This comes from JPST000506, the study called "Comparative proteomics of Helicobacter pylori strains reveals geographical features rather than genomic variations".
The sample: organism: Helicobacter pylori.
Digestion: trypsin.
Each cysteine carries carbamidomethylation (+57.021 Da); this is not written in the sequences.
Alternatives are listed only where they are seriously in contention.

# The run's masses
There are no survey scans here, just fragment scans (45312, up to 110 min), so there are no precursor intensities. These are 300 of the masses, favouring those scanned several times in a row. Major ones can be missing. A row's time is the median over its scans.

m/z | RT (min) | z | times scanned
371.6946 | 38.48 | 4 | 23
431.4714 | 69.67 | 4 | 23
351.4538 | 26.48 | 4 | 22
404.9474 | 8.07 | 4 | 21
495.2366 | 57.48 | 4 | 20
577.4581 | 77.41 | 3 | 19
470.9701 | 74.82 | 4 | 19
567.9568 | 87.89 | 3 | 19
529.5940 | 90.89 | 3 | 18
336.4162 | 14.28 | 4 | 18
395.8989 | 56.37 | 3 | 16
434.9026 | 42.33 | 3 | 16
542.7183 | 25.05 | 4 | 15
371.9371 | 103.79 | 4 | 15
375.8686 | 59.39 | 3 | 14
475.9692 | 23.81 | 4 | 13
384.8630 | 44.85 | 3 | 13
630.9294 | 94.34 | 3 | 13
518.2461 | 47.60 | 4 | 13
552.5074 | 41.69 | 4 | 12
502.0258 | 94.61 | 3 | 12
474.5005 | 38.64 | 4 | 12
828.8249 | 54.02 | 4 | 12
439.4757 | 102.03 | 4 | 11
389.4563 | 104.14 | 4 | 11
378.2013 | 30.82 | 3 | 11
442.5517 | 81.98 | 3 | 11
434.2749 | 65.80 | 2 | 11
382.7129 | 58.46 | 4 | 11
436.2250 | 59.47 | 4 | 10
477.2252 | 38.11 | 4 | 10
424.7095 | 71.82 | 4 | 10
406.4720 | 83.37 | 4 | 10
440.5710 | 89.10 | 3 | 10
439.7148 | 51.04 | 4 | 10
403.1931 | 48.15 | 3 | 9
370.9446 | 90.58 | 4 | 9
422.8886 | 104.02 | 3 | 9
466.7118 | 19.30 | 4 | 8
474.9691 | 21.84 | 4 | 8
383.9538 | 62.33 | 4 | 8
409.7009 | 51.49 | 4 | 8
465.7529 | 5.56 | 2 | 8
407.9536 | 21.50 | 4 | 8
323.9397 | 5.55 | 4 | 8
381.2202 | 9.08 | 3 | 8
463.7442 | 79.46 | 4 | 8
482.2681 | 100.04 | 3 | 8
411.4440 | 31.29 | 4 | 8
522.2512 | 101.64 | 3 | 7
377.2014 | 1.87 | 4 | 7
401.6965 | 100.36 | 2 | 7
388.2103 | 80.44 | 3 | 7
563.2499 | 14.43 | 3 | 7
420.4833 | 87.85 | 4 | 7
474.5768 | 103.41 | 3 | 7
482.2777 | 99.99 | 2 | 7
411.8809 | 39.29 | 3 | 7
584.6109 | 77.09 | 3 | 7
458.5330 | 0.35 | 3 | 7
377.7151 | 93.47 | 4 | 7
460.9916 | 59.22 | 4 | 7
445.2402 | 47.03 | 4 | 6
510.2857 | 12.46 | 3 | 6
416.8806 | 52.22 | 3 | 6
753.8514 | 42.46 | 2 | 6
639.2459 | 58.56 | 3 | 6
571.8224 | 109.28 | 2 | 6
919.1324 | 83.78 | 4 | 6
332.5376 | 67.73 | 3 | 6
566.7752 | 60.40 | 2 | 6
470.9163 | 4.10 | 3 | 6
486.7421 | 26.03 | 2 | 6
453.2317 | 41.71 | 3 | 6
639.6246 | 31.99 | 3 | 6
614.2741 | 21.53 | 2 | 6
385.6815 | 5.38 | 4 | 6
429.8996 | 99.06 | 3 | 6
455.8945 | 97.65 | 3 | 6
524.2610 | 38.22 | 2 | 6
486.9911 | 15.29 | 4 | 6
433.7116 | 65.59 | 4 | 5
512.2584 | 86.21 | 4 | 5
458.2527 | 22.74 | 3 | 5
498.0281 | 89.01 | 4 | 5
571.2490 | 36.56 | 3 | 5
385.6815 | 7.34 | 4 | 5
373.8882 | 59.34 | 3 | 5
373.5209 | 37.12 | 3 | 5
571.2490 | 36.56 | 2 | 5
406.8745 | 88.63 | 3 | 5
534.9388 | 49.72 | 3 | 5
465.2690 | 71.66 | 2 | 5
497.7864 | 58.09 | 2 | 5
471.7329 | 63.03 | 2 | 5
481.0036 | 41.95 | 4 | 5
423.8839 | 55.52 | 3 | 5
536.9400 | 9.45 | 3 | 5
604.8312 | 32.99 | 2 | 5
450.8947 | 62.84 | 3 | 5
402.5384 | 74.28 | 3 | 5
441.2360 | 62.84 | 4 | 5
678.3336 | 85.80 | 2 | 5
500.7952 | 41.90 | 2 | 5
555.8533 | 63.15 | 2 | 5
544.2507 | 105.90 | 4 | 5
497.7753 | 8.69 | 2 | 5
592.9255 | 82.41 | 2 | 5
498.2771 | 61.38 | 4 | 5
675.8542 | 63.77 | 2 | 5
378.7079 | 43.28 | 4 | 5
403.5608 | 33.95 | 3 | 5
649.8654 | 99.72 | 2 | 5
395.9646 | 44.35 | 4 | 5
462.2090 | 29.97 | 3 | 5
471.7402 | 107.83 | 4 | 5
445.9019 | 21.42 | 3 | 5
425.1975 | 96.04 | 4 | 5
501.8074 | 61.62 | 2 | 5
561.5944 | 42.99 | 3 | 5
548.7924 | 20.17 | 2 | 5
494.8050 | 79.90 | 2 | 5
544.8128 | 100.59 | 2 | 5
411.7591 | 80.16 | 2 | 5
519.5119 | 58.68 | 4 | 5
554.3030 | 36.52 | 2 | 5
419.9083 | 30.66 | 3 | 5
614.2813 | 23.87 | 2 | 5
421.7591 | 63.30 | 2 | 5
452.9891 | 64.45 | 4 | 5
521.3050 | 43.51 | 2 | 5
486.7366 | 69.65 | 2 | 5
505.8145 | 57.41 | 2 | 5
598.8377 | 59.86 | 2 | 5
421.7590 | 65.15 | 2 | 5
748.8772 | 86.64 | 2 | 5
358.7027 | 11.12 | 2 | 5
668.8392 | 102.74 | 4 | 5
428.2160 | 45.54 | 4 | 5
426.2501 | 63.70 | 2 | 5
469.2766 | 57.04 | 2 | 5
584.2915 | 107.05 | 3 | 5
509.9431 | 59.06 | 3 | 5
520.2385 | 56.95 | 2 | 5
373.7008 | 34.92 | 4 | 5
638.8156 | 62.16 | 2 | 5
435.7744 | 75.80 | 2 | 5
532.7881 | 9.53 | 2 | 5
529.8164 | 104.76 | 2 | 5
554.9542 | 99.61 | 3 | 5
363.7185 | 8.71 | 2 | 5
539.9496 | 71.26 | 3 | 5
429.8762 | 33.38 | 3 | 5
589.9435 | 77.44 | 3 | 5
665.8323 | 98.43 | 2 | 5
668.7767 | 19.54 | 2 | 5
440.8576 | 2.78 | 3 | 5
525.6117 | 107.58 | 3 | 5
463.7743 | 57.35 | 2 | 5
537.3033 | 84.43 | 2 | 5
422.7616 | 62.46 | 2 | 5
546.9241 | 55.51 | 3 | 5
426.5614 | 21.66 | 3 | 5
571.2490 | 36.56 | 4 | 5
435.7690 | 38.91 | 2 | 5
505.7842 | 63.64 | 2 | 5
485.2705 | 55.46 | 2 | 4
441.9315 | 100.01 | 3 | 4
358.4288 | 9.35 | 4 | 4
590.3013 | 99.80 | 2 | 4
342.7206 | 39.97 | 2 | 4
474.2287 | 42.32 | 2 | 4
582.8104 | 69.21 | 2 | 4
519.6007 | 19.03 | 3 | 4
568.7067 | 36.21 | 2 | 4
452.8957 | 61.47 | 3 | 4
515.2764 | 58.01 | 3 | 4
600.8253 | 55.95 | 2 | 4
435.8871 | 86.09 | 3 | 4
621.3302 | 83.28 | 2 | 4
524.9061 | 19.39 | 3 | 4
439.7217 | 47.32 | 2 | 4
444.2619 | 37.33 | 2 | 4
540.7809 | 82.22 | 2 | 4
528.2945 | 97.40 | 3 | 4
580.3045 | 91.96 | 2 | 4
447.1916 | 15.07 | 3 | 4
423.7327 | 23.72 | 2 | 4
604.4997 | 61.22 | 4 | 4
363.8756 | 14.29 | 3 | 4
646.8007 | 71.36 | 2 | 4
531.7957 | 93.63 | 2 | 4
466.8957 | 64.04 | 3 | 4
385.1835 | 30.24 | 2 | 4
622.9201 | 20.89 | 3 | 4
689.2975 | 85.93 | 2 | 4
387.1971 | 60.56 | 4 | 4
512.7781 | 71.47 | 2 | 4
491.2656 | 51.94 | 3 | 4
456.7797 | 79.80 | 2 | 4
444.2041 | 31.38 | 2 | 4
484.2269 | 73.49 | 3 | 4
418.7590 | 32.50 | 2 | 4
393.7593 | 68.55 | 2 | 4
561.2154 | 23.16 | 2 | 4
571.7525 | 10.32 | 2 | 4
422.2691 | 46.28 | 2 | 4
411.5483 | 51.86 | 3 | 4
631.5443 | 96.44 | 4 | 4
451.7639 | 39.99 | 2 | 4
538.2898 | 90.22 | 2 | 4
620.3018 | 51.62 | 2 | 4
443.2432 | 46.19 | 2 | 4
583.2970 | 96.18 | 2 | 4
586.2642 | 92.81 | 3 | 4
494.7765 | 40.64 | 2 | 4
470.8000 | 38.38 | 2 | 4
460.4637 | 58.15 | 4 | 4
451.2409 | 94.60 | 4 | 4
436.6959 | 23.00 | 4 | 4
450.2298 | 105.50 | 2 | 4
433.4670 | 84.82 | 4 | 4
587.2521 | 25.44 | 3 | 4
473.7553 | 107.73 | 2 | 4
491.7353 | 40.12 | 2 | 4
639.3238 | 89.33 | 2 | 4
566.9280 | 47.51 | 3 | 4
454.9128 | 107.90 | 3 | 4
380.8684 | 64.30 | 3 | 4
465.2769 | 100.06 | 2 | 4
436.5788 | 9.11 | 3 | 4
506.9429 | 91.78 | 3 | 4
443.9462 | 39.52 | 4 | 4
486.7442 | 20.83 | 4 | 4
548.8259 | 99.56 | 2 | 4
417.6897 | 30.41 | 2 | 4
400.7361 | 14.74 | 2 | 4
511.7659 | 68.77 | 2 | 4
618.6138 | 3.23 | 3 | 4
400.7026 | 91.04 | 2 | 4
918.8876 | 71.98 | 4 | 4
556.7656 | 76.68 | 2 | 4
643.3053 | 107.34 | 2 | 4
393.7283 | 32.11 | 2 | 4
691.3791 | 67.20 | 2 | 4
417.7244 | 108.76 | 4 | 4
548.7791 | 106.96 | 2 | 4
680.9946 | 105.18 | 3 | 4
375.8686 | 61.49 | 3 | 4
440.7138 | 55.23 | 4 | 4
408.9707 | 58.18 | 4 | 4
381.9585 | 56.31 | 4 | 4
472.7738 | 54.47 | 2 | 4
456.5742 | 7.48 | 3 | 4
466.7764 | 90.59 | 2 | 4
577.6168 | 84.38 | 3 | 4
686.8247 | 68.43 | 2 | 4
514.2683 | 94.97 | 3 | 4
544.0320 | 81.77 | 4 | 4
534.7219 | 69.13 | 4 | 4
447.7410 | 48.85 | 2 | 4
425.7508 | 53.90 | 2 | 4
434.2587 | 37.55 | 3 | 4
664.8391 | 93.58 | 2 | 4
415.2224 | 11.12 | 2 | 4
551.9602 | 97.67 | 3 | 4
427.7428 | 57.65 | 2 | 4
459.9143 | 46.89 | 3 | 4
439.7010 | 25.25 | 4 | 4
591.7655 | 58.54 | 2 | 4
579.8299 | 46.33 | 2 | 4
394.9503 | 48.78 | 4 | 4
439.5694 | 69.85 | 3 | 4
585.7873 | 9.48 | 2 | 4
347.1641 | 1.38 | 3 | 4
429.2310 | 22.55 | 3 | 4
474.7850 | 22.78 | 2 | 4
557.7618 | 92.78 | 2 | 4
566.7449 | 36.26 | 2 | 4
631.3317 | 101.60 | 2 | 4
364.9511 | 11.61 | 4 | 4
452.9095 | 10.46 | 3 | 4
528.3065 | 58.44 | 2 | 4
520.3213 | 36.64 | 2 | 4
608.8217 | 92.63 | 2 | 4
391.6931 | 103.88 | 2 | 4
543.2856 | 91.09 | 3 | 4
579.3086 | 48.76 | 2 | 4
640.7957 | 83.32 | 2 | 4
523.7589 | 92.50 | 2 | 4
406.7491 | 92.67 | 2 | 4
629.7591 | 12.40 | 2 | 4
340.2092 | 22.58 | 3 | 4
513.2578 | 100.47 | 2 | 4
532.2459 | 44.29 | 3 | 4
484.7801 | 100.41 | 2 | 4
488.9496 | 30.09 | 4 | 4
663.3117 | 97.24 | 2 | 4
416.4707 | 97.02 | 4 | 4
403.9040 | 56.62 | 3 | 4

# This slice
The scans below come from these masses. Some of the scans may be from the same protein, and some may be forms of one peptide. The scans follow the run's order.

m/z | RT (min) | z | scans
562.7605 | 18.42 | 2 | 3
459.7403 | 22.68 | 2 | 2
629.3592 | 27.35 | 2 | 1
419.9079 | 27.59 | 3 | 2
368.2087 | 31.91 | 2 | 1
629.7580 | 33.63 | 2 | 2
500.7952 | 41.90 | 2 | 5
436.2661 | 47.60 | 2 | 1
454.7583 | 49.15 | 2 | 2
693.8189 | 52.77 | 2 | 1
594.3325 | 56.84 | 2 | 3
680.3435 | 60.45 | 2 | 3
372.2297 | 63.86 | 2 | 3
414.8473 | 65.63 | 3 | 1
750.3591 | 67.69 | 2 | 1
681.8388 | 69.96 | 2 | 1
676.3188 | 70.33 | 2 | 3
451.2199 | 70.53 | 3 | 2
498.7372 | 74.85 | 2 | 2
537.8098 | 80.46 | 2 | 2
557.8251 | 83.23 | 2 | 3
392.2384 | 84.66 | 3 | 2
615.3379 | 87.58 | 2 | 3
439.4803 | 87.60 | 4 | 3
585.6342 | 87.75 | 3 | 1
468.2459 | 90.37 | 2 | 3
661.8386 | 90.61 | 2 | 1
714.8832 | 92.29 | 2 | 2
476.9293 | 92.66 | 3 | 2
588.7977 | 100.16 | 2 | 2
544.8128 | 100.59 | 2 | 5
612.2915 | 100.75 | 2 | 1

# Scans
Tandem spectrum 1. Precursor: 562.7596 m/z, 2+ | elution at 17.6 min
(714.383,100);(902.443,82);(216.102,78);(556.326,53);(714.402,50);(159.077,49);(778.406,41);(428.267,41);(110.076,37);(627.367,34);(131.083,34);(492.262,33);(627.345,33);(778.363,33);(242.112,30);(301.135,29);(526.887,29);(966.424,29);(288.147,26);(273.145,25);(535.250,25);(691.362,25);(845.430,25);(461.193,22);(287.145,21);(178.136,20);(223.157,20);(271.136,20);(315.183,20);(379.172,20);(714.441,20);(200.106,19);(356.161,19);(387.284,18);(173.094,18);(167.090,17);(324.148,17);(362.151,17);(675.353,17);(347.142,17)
Identified fragments:
131.083,a2
159.077,b2
347.142,b4
362.151,y3-NH3
379.172,y3
492.262,y4
556.326,y5-CH4SO
691.362,y6
845.430,y8-CH4SO
Proposed sequence: SAGMSAQIM(ox)GR (very high)
Protein: Large ribosomal subunit protein uL2 (rplB, P56030)

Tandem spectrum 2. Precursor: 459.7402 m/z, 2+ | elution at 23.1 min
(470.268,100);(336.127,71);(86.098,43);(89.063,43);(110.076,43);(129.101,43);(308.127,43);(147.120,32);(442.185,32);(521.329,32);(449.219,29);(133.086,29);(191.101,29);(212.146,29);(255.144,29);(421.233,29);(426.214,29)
Identified fragments:
86.098,imm. L/I
255.144,y2-NH3
336.127,b3
449.219,b4
470.268,y4
Proposed sequence: (pyro)-QSHLPTPR (moderate)
Protein: Plasminogen-binding protein PgbA (pgbA, Q9ZLW8), if the peptide is right

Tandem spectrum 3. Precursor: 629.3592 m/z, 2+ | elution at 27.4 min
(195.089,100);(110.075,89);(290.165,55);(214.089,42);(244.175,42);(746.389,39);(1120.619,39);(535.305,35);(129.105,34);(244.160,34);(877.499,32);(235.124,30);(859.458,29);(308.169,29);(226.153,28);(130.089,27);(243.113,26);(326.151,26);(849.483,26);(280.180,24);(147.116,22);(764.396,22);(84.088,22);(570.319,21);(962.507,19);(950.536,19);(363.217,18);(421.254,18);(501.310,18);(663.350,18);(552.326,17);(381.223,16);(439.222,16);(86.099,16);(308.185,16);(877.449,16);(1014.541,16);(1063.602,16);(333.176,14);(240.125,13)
Identified fragments:
86.099,imm. L/I
147.116,y1
195.089,b2
226.153,y2-H2O
244.160,y2
280.180,a3
290.165,b3-H2O
308.169,b3
381.223,y3
421.254,b4
535.305,b5
663.350,b6
746.389,b7-H2O
764.396,b7
859.458,b8-H2O
877.499,b8
950.536,y8
1014.541,b9
1063.602,y9
Proposed sequence: HGILNQTLHPK (very high)
Protein: a variant or close relative of Tyrosine--tRNA ligase (tyrS, Q9ZL69)

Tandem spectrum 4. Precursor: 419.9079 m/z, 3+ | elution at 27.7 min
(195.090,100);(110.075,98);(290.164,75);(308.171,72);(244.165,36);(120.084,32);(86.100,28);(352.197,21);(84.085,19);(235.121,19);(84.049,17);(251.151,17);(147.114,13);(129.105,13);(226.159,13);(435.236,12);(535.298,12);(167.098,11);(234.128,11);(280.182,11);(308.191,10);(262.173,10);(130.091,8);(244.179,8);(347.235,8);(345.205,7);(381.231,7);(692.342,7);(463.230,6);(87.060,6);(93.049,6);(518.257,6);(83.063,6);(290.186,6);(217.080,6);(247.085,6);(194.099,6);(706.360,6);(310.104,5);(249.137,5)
The same neutral mass as scan 3, at another charge and at about the same time. Shared peaks include that scan's b2, b3, b5, y1, y2 and y3.
Identified fragments:
147.114,y1
195.090,b2
235.121,int(HP)
244.165,y2
251.151,int(LH)
280.182,a3
290.164,b3-H2O
308.171,b3
352.197,int(TLH)
381.231,y3
535.298,b5
Proposed sequence: HGILNQTLHPK (very high)
Protein: a variant or close relative of Tyrosine--tRNA ligase (tyrS, Q9ZL69)

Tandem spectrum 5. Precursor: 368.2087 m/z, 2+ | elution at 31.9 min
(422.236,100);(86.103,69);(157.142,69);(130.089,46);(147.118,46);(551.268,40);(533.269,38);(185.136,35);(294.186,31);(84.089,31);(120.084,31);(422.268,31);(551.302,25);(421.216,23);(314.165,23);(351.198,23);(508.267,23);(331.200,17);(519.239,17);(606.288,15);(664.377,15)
Identified fragments:
120.084,imm. F
294.186,y2
314.165,b3
351.198,y3
422.236,y4
533.269,y5-H2O
551.268,y5
664.377,y6
Proposed sequence: ALEAGFK (high)
Protein: Ferrous iron transport protein B (feoB, A0A7K1P232)

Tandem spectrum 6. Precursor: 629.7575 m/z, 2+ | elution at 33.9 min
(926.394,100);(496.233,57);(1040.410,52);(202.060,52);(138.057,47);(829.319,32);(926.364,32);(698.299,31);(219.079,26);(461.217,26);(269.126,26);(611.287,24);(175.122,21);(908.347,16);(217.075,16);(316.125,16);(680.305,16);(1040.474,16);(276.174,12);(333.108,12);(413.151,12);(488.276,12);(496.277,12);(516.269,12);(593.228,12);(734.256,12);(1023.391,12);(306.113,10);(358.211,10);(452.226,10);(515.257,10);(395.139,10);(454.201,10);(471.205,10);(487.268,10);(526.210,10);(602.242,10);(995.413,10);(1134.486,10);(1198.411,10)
Identified fragments:
175.122,y1
219.079,b2
269.126,b3-CH4SO
413.151,b4-NH3
611.287,y5
680.305,y6-H2O
698.299,y6
926.394,y8
Proposed sequence: AM(ox)NPMSDGYTR (very high)
Protein: Large ribosomal subunit assembly factor BipA (bipA, O25225)

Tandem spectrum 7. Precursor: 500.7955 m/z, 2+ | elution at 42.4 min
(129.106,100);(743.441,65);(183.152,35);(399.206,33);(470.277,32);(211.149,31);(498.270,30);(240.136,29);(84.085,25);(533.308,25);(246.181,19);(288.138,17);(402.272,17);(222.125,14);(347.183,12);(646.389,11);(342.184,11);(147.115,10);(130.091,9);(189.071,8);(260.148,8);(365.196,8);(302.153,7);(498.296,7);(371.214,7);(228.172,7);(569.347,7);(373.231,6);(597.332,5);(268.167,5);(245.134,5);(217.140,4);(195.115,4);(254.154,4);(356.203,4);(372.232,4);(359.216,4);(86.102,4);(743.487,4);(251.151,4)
Identified fragments:
147.115,y1
228.172,y2-H2O
240.136,b2-H2O
246.181,y2
288.138,int(MGV)
302.153,int(LMG)
342.184,int(PLM)
372.232,y7 2+
399.206,int(PLMG)
402.272,y4
470.277,int(KPLM)
533.308,y5
646.389,y6
743.441,y7
Proposed sequence: EKPLMGVVK (very high)
Protein: Co-chaperonin GroES (groES, P0A0R3)

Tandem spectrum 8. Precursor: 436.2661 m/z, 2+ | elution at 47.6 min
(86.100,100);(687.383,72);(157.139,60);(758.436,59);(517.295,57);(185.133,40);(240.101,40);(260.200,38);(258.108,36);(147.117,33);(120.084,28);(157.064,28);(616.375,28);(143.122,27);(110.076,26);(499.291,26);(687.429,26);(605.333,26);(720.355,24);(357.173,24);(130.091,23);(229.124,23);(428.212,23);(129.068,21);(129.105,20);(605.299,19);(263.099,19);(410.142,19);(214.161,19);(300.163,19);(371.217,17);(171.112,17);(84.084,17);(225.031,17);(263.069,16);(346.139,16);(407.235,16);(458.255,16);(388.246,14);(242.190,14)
Identified fragments:
260.200,y2
371.217,y7-NH3 2+
499.291,y4-H2O
517.295,y4
616.375,y5
758.436,y7
Proposed sequence: LAAVEQLK (high)
Protein: Signal recognition particle protein (ffh, P56005)

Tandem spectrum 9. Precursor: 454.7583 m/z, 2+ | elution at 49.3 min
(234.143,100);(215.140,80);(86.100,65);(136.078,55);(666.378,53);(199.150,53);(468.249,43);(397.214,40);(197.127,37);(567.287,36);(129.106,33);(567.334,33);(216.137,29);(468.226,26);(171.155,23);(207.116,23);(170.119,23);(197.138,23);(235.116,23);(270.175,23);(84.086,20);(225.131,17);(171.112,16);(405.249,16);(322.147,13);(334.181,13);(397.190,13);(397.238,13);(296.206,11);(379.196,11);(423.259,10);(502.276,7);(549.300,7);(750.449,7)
Identified fragments:
136.078,imm. Y
171.112,int(VA)
215.140,a2
216.137,y2-H2O
234.143,y2
379.196,y3-H2O
397.214,y3
423.259,b4-H2O
468.249,y4
549.300,y5-H2O
666.378,y6
Proposed sequence: EIVVAYSK (high)
Protein: a variant or close relative of Aminodeoxyfutalosine nucleosidase (BB432_01310, A0AAX0RL35)

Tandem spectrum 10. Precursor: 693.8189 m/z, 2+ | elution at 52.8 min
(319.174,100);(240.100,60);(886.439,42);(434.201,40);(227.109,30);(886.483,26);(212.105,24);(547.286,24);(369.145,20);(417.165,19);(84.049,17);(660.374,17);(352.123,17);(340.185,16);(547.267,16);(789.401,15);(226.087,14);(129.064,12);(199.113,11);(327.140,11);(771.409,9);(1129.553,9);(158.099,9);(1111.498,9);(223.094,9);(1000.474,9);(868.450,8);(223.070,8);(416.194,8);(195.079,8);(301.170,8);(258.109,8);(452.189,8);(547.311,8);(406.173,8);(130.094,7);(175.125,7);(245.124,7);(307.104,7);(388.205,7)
Identified fragments:
212.105,int(NP)
240.100,b2-H2O
245.124,y2-NH3
258.109,b2
319.174,y3
340.185,int(PEI)
369.145,b3-H2O
416.194,y4-H2O
434.201,y4
547.286,y5
660.374,y6
771.409,y7-H2O
868.450,y8-H2O
1129.553,y10
Proposed sequence: EQENPEILN(deam)GSR (very high)
Protein: Signal recognition particle protein (ffh, P56005)

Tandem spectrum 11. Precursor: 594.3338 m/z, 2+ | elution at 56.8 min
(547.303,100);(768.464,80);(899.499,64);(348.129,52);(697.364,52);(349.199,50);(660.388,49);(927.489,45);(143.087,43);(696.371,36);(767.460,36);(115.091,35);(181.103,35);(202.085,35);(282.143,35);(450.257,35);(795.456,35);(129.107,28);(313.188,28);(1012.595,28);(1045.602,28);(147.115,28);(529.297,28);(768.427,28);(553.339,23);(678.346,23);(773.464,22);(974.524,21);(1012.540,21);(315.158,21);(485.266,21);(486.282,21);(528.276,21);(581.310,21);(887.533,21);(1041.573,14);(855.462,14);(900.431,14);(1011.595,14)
Identified fragments:
147.115,y1
450.257,y4
528.276,b6
529.297,y5-H2O
547.303,y5
660.388,y6
773.464,y7
887.533,y8
1041.573,b11
1045.602,y10
Proposed sequence: AAASNIIPTTTK (very high)
Protein: Glyceraldehyde-3-phosphate dehydrogenase (gap, A0A7K1P1F1)

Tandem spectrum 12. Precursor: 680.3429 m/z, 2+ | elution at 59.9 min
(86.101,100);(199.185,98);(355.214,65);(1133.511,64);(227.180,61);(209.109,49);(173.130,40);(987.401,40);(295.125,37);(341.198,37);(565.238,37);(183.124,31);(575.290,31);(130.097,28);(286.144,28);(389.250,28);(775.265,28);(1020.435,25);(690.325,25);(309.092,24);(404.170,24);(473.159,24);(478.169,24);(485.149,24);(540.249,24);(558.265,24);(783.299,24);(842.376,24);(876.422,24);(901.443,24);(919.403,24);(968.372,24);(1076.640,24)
Identified fragments:
199.185,a2
227.180,b2
355.214,y3
558.265,y5-NH3
575.290,y5
690.325,y6
919.403,y8
1020.435,y9
1133.511,y10
Proposed sequence: ILLTNDDGYHAK (very high)
Protein: 5'-nucleotidase SurE (surE, Q9ZKS0)

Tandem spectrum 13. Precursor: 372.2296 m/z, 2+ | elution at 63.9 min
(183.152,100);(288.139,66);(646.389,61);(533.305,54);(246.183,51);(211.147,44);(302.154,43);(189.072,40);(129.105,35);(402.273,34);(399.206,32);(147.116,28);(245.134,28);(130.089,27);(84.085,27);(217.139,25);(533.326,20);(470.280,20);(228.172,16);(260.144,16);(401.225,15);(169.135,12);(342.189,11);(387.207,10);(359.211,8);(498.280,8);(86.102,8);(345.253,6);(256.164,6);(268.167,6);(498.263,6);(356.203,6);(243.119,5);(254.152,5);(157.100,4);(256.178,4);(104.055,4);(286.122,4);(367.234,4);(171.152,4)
Compared with scan 7, this peptide measures about 257.13 Da lighter. The peaks in common include that scan's y1, y2, y4, y5 and y6.
Identified fragments:
104.055,imm. M
130.089,y1-NH3
147.116,y1
157.100,int(GV)
183.152,a2
189.072,int(MG)
211.147,b2
217.139,int(LM-CO)
228.172,y2-H2O
245.134,int(LM)
246.183,y2
288.139,int(MGV)
302.154,int(LMG)
342.189,b3
345.253,y3
387.207,int(MGVV)
399.206,b4
401.225,int(LMGV)
402.273,y4
498.280,b5
533.305,y5
646.389,y6
Proposed sequence: PLMGVVK (very high)
Protein: Co-chaperonin GroES (groES, P0A0R3)

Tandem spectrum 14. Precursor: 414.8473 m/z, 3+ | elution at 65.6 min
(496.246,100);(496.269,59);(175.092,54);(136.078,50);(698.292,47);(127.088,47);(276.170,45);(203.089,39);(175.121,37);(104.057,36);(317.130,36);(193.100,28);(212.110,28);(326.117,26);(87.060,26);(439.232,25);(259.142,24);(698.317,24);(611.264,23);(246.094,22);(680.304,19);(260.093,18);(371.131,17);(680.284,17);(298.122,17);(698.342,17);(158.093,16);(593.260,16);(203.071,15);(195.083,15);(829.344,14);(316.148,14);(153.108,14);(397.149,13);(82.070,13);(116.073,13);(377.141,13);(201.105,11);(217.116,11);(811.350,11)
Identified fragments:
136.078,imm. Y
158.093,y1-NH3
175.092,a2
175.121,y1
203.089,b2
246.094,int(MN)
259.142,y2-NH3
276.170,y2
317.130,b3
397.149,b4-NH3
439.232,y3
496.246,y4
593.260,y5-H2O
680.304,y6-H2O
698.317,y6
811.350,y7-H2O
829.344,y7
Proposed sequence: AMNPMSDGYTR (very high)
Protein: Large ribosomal subunit assembly factor BipA (bipA, O25225)

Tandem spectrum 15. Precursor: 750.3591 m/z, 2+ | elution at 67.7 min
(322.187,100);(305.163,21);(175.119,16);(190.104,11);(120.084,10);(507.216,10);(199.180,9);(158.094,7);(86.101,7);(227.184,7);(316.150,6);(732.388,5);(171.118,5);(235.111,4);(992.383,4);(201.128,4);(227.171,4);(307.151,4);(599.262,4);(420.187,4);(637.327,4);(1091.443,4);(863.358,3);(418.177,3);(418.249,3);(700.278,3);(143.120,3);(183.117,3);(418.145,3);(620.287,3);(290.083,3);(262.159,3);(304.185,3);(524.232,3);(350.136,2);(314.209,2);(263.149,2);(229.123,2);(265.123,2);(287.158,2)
Identified fragments:
120.084,imm. F
158.094,y1-NH3
175.119,y1
305.163,y2-NH3
322.187,y2
Proposed sequence: M(ox)LDIKYHNM(ox)FR (low)
Protein: Type II toxin-antitoxin system mRNA interferase toxin, RelE/StbE family (HK440_07940, A0AAE7AS33), if the peptide is right

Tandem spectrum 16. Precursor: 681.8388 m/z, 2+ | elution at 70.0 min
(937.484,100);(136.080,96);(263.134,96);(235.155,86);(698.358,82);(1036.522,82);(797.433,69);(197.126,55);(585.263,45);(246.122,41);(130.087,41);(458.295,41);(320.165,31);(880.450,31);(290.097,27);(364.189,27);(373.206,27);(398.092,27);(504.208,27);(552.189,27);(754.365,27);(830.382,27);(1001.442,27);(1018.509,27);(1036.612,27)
Identified fragments:
585.263,y5
698.358,y6
797.433,y7
937.484,y9-CH4SO
Proposed sequence: VYVGM(ox)VIGEHSR (high)
Protein: Large ribosomal subunit assembly factor BipA (bipA, O25225)

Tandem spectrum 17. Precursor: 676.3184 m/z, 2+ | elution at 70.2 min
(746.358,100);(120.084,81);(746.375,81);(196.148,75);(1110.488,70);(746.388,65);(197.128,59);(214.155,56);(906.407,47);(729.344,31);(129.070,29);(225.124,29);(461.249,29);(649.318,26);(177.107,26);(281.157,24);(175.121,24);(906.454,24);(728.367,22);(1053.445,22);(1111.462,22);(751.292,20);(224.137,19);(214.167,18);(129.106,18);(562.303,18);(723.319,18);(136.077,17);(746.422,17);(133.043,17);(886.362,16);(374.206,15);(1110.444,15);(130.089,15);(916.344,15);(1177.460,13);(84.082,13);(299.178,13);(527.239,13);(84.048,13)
Identified fragments:
133.043,imm. C(cam)
175.121,y1
214.155,a2
224.137,b2-H2O
225.124,b2-NH3
281.157,b3-H2O
461.249,y4
527.239,y9 2+
562.303,y5
649.318,y6
728.367,y7-H2O
729.344,y7-NH3
746.375,y7
906.407,y8
1110.488,y10
Proposed sequence: QIGFCPSTSQAR (very high)
Protein: Tyrosine--tRNA ligase (tyrS, Q9ZL69)

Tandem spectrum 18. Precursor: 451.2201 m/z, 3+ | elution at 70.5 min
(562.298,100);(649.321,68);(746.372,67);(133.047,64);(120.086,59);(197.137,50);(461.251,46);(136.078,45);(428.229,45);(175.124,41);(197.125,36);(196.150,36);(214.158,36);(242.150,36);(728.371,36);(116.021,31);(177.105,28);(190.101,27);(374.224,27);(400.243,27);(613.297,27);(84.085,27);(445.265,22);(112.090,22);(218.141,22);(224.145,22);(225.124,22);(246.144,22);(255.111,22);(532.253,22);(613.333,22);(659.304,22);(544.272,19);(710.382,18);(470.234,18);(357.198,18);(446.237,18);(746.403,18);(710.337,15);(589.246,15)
Same neutral mass as scan 17, at another charge and at about the same time. Recurring here: scan 17's y4, y5, y6 and y7.
Identified fragments:
214.158,a2
225.124,b2-NH3
242.150,b2
428.229,b4-H2O
446.237,b4
461.251,y4
562.298,y5
589.246,b5-NH3
649.321,y6
728.371,y7-H2O
746.372,y7
Proposed sequence: QIGFCPSTSQAR (very high)
Protein: Tyrosine--tRNA ligase (tyrS, Q9ZL69)

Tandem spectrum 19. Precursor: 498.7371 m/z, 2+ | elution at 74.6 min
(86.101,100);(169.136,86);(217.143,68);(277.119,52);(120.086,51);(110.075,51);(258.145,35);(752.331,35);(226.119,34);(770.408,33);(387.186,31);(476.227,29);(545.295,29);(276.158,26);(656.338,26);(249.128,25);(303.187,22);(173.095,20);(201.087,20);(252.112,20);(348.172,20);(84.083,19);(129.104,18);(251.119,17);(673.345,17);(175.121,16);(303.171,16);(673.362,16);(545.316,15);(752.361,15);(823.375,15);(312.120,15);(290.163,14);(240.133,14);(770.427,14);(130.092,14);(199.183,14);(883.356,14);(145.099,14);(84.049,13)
Identified fragments:
258.145,y2-H2O
276.158,y2
387.186,y3-H2O
476.227,y4
752.361,y6
Proposed sequence: IMFEAEEK (high)
Protein: Uncharacterized protein (BB432_02300, A0A2A6TTK6)

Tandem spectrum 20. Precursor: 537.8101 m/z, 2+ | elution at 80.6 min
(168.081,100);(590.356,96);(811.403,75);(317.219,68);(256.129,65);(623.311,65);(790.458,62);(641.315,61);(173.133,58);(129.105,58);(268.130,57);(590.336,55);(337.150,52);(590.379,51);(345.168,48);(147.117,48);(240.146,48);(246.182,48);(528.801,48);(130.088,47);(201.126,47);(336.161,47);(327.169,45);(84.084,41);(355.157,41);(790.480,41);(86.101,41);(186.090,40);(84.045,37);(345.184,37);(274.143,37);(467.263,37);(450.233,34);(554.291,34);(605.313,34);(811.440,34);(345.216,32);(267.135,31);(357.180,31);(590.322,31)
Identified fragments:
84.045,imm. Q-NH3
130.088,y1-NH3
147.117,y1
168.081,b2-H2O
186.090,b2
246.182,y2
256.129,int(SSV-H2O)
268.130,b3-NH3
274.143,int(SSV)
317.219,y3
355.157,b4-NH3
467.263,b5-H2O
528.801,prec-H2O 2+
554.291,b6-H2O
590.356,y6
641.315,b7-H2O
790.458,y8
811.440,b9-H2O
Proposed sequence: QGVSISSVAVK (very high)
Protein: Glutamyl-tRNA reductase (hemA, A0A7K1NYX9)

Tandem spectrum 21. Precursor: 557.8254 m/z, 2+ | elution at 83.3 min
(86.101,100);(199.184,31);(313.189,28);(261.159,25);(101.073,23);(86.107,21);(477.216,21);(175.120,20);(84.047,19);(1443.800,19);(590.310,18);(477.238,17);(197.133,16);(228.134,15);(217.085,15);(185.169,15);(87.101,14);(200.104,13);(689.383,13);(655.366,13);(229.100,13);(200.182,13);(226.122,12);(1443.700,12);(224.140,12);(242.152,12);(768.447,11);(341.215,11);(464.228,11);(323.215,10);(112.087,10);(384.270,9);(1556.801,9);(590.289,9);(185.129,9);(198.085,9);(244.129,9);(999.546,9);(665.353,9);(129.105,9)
Identified fragments:
185.129,b2
244.129,y2-NH3
261.159,y2
313.189,b3
477.238,y4
590.310,y5
689.383,y6
Proposed sequence: IAQLVISENK (very high)
Protein: Ferrous iron transport protein B (feoB, A0A7K1P232)

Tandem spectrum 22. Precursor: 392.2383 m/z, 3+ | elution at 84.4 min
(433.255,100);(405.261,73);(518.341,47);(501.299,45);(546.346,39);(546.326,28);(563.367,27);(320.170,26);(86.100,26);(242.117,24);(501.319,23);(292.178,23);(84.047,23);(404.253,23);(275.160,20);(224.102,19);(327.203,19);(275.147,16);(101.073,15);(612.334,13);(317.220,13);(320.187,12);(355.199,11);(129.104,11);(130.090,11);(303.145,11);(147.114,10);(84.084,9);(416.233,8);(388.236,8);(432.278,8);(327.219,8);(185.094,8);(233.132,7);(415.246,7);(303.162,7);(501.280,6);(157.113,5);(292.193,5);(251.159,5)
Identified fragments:
86.100,imm. L/I
101.073,imm. Q
129.104,y1-H2O
147.114,y1
185.094,int(PS)
224.102,int(PSG-H2O)
242.117,int(PSG)
251.159,y5 2+
292.178,a2
303.145,b2-NH3
317.220,y3
320.170,b2
355.199,int(PSGL)
404.253,y4
405.261,a3
415.246,b3-H2O
416.233,b3-NH3
433.255,b3
501.280,y9-NH3 2+
501.299,y5
546.346,b4
612.334,y6-NH3
Proposed sequence: RYILQPSGLK (very high)
Protein: Large ribosomal subunit protein uL2 (rplB, P56030)

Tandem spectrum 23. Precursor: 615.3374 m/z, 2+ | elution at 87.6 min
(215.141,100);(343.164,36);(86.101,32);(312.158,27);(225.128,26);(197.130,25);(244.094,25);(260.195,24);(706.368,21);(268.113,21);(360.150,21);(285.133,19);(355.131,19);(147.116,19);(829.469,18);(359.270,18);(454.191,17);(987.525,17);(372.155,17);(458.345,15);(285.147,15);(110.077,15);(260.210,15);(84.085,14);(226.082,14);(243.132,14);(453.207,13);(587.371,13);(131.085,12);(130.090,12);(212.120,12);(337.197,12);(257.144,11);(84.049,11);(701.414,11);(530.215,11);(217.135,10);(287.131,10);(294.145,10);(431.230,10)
Identified fragments:
243.132,b2
260.195,y2
287.131,int(SAQ)
587.371,y5
701.414,y6
829.469,y7
Proposed sequence: ELSAQNEVVLK (very high)
Protein: Adenylate kinase (adk, A0A7K1P0V2)

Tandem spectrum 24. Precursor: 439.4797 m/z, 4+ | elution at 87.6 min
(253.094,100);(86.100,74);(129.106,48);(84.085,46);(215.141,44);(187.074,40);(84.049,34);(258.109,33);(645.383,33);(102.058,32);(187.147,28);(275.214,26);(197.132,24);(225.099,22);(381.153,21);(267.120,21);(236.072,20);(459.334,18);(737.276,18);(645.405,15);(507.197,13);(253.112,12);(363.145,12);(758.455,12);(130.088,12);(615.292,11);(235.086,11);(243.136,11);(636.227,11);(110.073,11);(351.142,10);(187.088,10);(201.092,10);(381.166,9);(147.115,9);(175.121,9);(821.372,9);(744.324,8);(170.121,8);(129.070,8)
Identified fragments:
110.073,imm. H
130.088,y1-NH3
147.115,y1
225.099,a2
235.086,b2-H2O
253.094,b2
258.109,int(GEA)
363.145,b3-H2O
381.153,b3
459.334,y4
507.197,b5-H2O
636.227,b6-H2O
645.383,y6
737.276,b7-H2O
Proposed sequence: DHQGSETIEIGEAIKK (high)
Protein: Uncharacterized protein (HG562_03020, A0AAE7P7T9)

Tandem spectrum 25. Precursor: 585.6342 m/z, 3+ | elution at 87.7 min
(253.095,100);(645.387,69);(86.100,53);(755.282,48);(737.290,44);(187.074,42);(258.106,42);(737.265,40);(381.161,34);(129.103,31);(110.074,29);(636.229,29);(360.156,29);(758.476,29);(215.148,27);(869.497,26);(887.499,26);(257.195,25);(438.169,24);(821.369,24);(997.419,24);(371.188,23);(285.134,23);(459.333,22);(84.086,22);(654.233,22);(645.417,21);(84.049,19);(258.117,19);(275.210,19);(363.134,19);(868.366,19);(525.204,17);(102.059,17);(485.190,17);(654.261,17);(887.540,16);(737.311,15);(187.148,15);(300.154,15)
Same neutral mass as scan 24, in a different charge state and at about the same time. Recurring here: scan 24's b2, y4 and y6.
Identified fragments:
129.103,y1-H2O
253.095,b2
257.195,y2-H2O
258.106,int(GEA)
275.210,y2
300.154,int(EIG)
438.169,b4
459.333,y4
525.204,b5
636.229,b6-H2O
645.387,y6
737.290,b7-H2O
755.282,b7
758.476,y7
868.366,b8
869.497,y8-H2O
997.419,b9
Proposed sequence: DHQGSETIEIGEAIKK (very high)
Protein: Uncharacterized protein (HG562_03020, A0AAE7P7T9)

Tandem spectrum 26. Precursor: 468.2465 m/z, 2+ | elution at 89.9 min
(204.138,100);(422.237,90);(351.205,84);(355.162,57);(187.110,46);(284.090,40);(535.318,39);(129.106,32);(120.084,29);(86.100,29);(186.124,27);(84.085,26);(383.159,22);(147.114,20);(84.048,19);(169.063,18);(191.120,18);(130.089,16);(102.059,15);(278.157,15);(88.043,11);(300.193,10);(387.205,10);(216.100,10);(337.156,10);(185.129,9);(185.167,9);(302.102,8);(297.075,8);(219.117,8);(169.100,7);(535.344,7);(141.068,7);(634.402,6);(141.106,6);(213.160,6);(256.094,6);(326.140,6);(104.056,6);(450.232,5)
Identified fragments:
120.084,imm. F
130.089,y1-NH3
147.114,y1
169.063,b2-H2O
185.129,int(IA)
185.167,int(VI-CO)
186.124,y2-H2O
187.110,y2-NH3
191.120,int(AF-CO)
204.138,y2
213.160,int(VI)
219.117,int(AF)
284.090,b3-H2O
302.102,b3
351.205,y3
383.159,b4-H2O
422.237,y4
535.318,y5
634.402,y6
Proposed sequence: EGDVIAFGK (very high)
Protein: Co-chaperonin GroES (groES, P0A0R3)

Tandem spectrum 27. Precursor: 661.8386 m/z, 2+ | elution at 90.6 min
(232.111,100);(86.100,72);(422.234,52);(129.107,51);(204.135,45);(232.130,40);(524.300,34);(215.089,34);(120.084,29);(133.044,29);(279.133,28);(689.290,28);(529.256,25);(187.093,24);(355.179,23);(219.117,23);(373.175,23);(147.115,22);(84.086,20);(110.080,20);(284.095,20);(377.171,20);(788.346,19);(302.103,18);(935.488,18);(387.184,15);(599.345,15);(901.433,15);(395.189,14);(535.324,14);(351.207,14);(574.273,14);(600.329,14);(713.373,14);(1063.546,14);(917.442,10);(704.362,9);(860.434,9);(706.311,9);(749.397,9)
Against scan 26, the neutral mass is about 387.18 Da heavier. Shared peaks include scan 26's y1, y2, y3, y4 and y5. Moved by the same mass: that scan's b3 to 689.290 (b6 here).
Identified fragments:
133.044,a1
147.115,y1
204.135,y2
232.111,a2
351.207,y3
422.234,y4
535.324,y5
574.273,b5
689.290,b6
788.346,b7
901.433,b8
935.488,y9
Proposed sequence: CVKEGDVIAFGK (very high)
Protein: Co-chaperonin GroES (groES, P0A0R3)

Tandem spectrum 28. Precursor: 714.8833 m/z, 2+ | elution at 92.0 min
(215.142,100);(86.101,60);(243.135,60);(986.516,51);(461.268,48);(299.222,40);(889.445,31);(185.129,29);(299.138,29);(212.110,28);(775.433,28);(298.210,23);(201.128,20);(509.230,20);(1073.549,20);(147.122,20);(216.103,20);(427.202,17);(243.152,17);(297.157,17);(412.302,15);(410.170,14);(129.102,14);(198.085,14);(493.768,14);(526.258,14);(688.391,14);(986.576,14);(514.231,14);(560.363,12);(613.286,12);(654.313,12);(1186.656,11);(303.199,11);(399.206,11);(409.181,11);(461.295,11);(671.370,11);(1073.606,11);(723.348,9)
Identified fragments:
129.102,y1-H2O
215.142,a2
243.135,b2
461.268,y5
493.768,y10 2+
526.258,int(PNSQV)
671.370,y7-NH3
688.391,y7
775.433,y8
986.516,y10
1073.549,y11
1186.656,y12
Proposed sequence: LEISPNSQVGASVK (high)
Protein: FolB domain-containing protein (EC574_05090, A0A438ZI20)

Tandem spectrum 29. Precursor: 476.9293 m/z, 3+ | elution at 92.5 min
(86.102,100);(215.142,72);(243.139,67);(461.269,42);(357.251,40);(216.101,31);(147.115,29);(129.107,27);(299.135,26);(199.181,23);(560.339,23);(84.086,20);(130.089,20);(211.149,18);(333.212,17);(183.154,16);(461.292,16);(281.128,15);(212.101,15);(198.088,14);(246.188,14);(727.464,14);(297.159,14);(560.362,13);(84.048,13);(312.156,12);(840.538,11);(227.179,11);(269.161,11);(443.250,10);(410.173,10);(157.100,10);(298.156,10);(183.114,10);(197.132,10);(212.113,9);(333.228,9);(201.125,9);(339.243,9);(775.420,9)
The same neutral mass as scan 28, in a different charge state and at about the same time. Shared peaks include scan 28's b2, y5 and y8.
Identified fragments:
147.115,y1
215.142,a2
243.139,b2
299.135,int(SPN)
333.212,y3
443.250,b4
461.269,y5
560.339,y6
775.420,y8
Proposed sequence: LEISPNSQVGASVK (very high)
Protein: FolB domain-containing protein (EC574_05090, A0A438ZI20)

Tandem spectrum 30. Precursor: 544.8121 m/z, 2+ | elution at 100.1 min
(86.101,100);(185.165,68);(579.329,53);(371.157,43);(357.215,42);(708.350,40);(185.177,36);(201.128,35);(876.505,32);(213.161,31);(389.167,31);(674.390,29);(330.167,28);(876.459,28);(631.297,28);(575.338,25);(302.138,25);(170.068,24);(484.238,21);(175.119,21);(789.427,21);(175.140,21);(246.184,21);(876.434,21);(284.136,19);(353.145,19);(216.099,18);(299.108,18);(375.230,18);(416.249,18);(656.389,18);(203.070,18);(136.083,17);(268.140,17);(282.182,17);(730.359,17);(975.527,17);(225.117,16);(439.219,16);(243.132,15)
Identified fragments:
185.165,a2
213.161,b2
246.184,y2
282.182,b3-H2O
330.167,int(SLE)
357.215,y3-H2O
375.230,y3
389.167,int(SDVS)
575.338,y5
656.389,y6-H2O
789.427,y7
876.459,y8
975.527,y9
Proposed sequence: IVSDVSLEVK (very high)
Protein: LPS export ABC transporter ATP-binding protein (BIZ48_03415, A0A0J8H4Y9)

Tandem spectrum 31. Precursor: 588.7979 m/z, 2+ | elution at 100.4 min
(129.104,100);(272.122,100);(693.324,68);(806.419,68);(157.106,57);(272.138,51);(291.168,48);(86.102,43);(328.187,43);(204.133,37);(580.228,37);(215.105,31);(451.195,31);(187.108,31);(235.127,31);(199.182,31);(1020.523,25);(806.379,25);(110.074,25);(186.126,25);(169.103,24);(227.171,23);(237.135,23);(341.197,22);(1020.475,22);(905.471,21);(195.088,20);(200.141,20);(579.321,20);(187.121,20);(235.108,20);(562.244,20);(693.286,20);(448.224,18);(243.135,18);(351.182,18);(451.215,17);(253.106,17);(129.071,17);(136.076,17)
Identified fragments:
129.104,a2
187.108,y2-NH3
204.133,y2
243.135,int(IE)
272.122,b3
291.168,y3
328.187,int(DVI)
451.195,y4
580.228,y5
693.324,y6
806.419,y7
905.471,y8
1020.523,y9
Proposed sequence: GVDVIIECSGK (low); or GVDVILECSGK (low)
Protein: Glyceraldehyde-3-phosphate dehydrogenase (gap, A0A7K1P1F1)

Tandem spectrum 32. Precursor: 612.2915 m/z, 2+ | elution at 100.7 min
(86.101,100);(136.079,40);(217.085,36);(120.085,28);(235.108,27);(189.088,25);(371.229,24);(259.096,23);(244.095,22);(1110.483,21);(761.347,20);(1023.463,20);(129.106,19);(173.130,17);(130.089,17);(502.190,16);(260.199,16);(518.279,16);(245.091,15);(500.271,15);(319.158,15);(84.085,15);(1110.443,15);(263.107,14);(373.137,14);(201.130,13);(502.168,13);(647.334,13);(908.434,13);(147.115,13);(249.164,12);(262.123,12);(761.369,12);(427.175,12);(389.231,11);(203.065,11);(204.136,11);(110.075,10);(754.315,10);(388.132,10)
Identified fragments:
147.115,y1
173.130,a2
260.199,y2
371.229,y3-H2O
373.137,int(NEE)
388.132,int(EEE)
500.271,y4-H2O
518.279,y4
647.334,y5
761.369,y6
908.434,y7
1023.463,y8
1110.483,y9
Proposed sequence: LSDFNEEELK (very high)
Protein: Uncharacterized protein (BB432_02300, A0A2A6TTK6)

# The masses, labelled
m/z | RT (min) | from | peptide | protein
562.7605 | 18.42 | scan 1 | SAGMSAQIM(ox)GR | rplB
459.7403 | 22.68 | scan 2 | (pyro)-QSHLPTPR (uncertain) | pgbA, if the peptide is right
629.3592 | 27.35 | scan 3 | HGILNQTLHPK | a variant or close relative of tyrS
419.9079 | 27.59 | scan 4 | HGILNQTLHPK | a variant or close relative of tyrS
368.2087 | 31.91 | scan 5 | ALEAGFK | feoB
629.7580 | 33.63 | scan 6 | AM(ox)NPMSDGYTR | bipA
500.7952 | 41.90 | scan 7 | EKPLMGVVK | groES
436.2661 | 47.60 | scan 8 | LAAVEQLK | ffh
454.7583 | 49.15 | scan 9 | EIVVAYSK | a variant or close relative of Aminodeoxyfutalosine nucleosidase (A0AAX0RL35)
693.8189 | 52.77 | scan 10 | EQENPEILN(deam)GSR | ffh
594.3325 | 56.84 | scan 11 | AAASNIIPTTTK | gap
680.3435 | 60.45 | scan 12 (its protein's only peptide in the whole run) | ILLTNDDGYHAK | surE (rests on one peptide)
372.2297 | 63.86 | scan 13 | PLMGVVK | groES
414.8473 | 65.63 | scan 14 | AMNPMSDGYTR | bipA
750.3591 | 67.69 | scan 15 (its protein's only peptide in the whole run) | M(ox)LDIKYHNM(ox)FR (uncertain) | Type II toxin-antitoxin system mRNA interferase toxin, RelE/StbE family (A0AAE7AS33), if the peptide is right (rests on one peptide)
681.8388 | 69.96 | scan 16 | VYVGM(ox)VIGEHSR | bipA
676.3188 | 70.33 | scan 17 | QIGFCPSTSQAR | tyrS
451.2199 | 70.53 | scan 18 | QIGFCPSTSQAR | tyrS
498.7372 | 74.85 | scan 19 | IMFEAEEK | Uncharacterized protein (A0A2A6TTK6)
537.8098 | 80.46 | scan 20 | QGVSISSVAVK | hemA
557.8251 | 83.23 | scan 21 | IAQLVISENK | feoB
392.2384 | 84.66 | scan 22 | RYILQPSGLK | rplB
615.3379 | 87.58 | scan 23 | ELSAQNEVVLK | adk
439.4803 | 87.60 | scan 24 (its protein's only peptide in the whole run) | DHQGSETIEIGEAIKK | Uncharacterized protein (A0AAE7P7T9) (rests on one peptide)
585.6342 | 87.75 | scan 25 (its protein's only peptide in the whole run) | DHQGSETIEIGEAIKK | Uncharacterized protein (A0AAE7P7T9) (rests on one peptide)
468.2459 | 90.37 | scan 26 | EGDVIAFGK | groES
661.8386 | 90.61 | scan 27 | CVKEGDVIAFGK | groES
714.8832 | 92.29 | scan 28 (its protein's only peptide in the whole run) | LEISPNSQVGASVK | FolB domain-containing protein (A0A438ZI20) (rests on one peptide)
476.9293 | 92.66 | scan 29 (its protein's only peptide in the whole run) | LEISPNSQVGASVK | FolB domain-containing protein (A0A438ZI20) (rests on one peptide)
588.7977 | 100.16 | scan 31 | GVDVIIECSGK (I or L uncertain) | gap
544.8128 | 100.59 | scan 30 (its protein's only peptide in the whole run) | IVSDVSLEVK | LPS export ABC transporter ATP-binding protein (A0A0J8H4Y9) (rests on one peptide)
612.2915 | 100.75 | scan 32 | LSDFNEEELK | Uncharacterized protein (A0A2A6TTK6)

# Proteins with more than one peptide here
- Scans 1 and 22: 2 peptides of Large ribosomal subunit protein uL2 (rplB, P56030). These scans cover residues 102-111 and 158-168 of its 276 residues.
- Scans 3, 4, 17 and 18: 2 peptides of Tyrosine--tRNA ligase (tyrS, Q9ZL69) or of its close relatives.
- Scans 5 and 21: 2 peptides of Ferrous iron transport protein B (feoB, A0A7K1P232). These scans cover residues 196-205 and 251-257 of its 642 residues.
- Scans 6, 14 and 16: 2 peptides of Large ribosomal subunit assembly factor BipA (bipA, O25225). These scans cover residues 426-436 and 515-526 of its 599 residues.
- Scans 7, 13, 26 and 27: 4 peptides of Co-chaperonin GroES (groES, P0A0R3). These scans cover residues 33-41 and 53-64 of its 118 residues.
- Scans 8 and 10: 2 peptides of Signal recognition particle protein (ffh, P56005). These scans cover residues 135-142 and 380-391 of its 448 residues.
- Scans 11 and 31: 2 peptides of Glyceraldehyde-3-phosphate dehydrogenase (gap, A0A7K1P1F1). These scans cover residues 85-95 and 200-211 of its 332 residues.
- Scans 19 and 32: 2 peptides of Uncharacterized protein (BB432_02300, A0A2A6TTK6). These scans cover residues 60-77 of its 112 residues.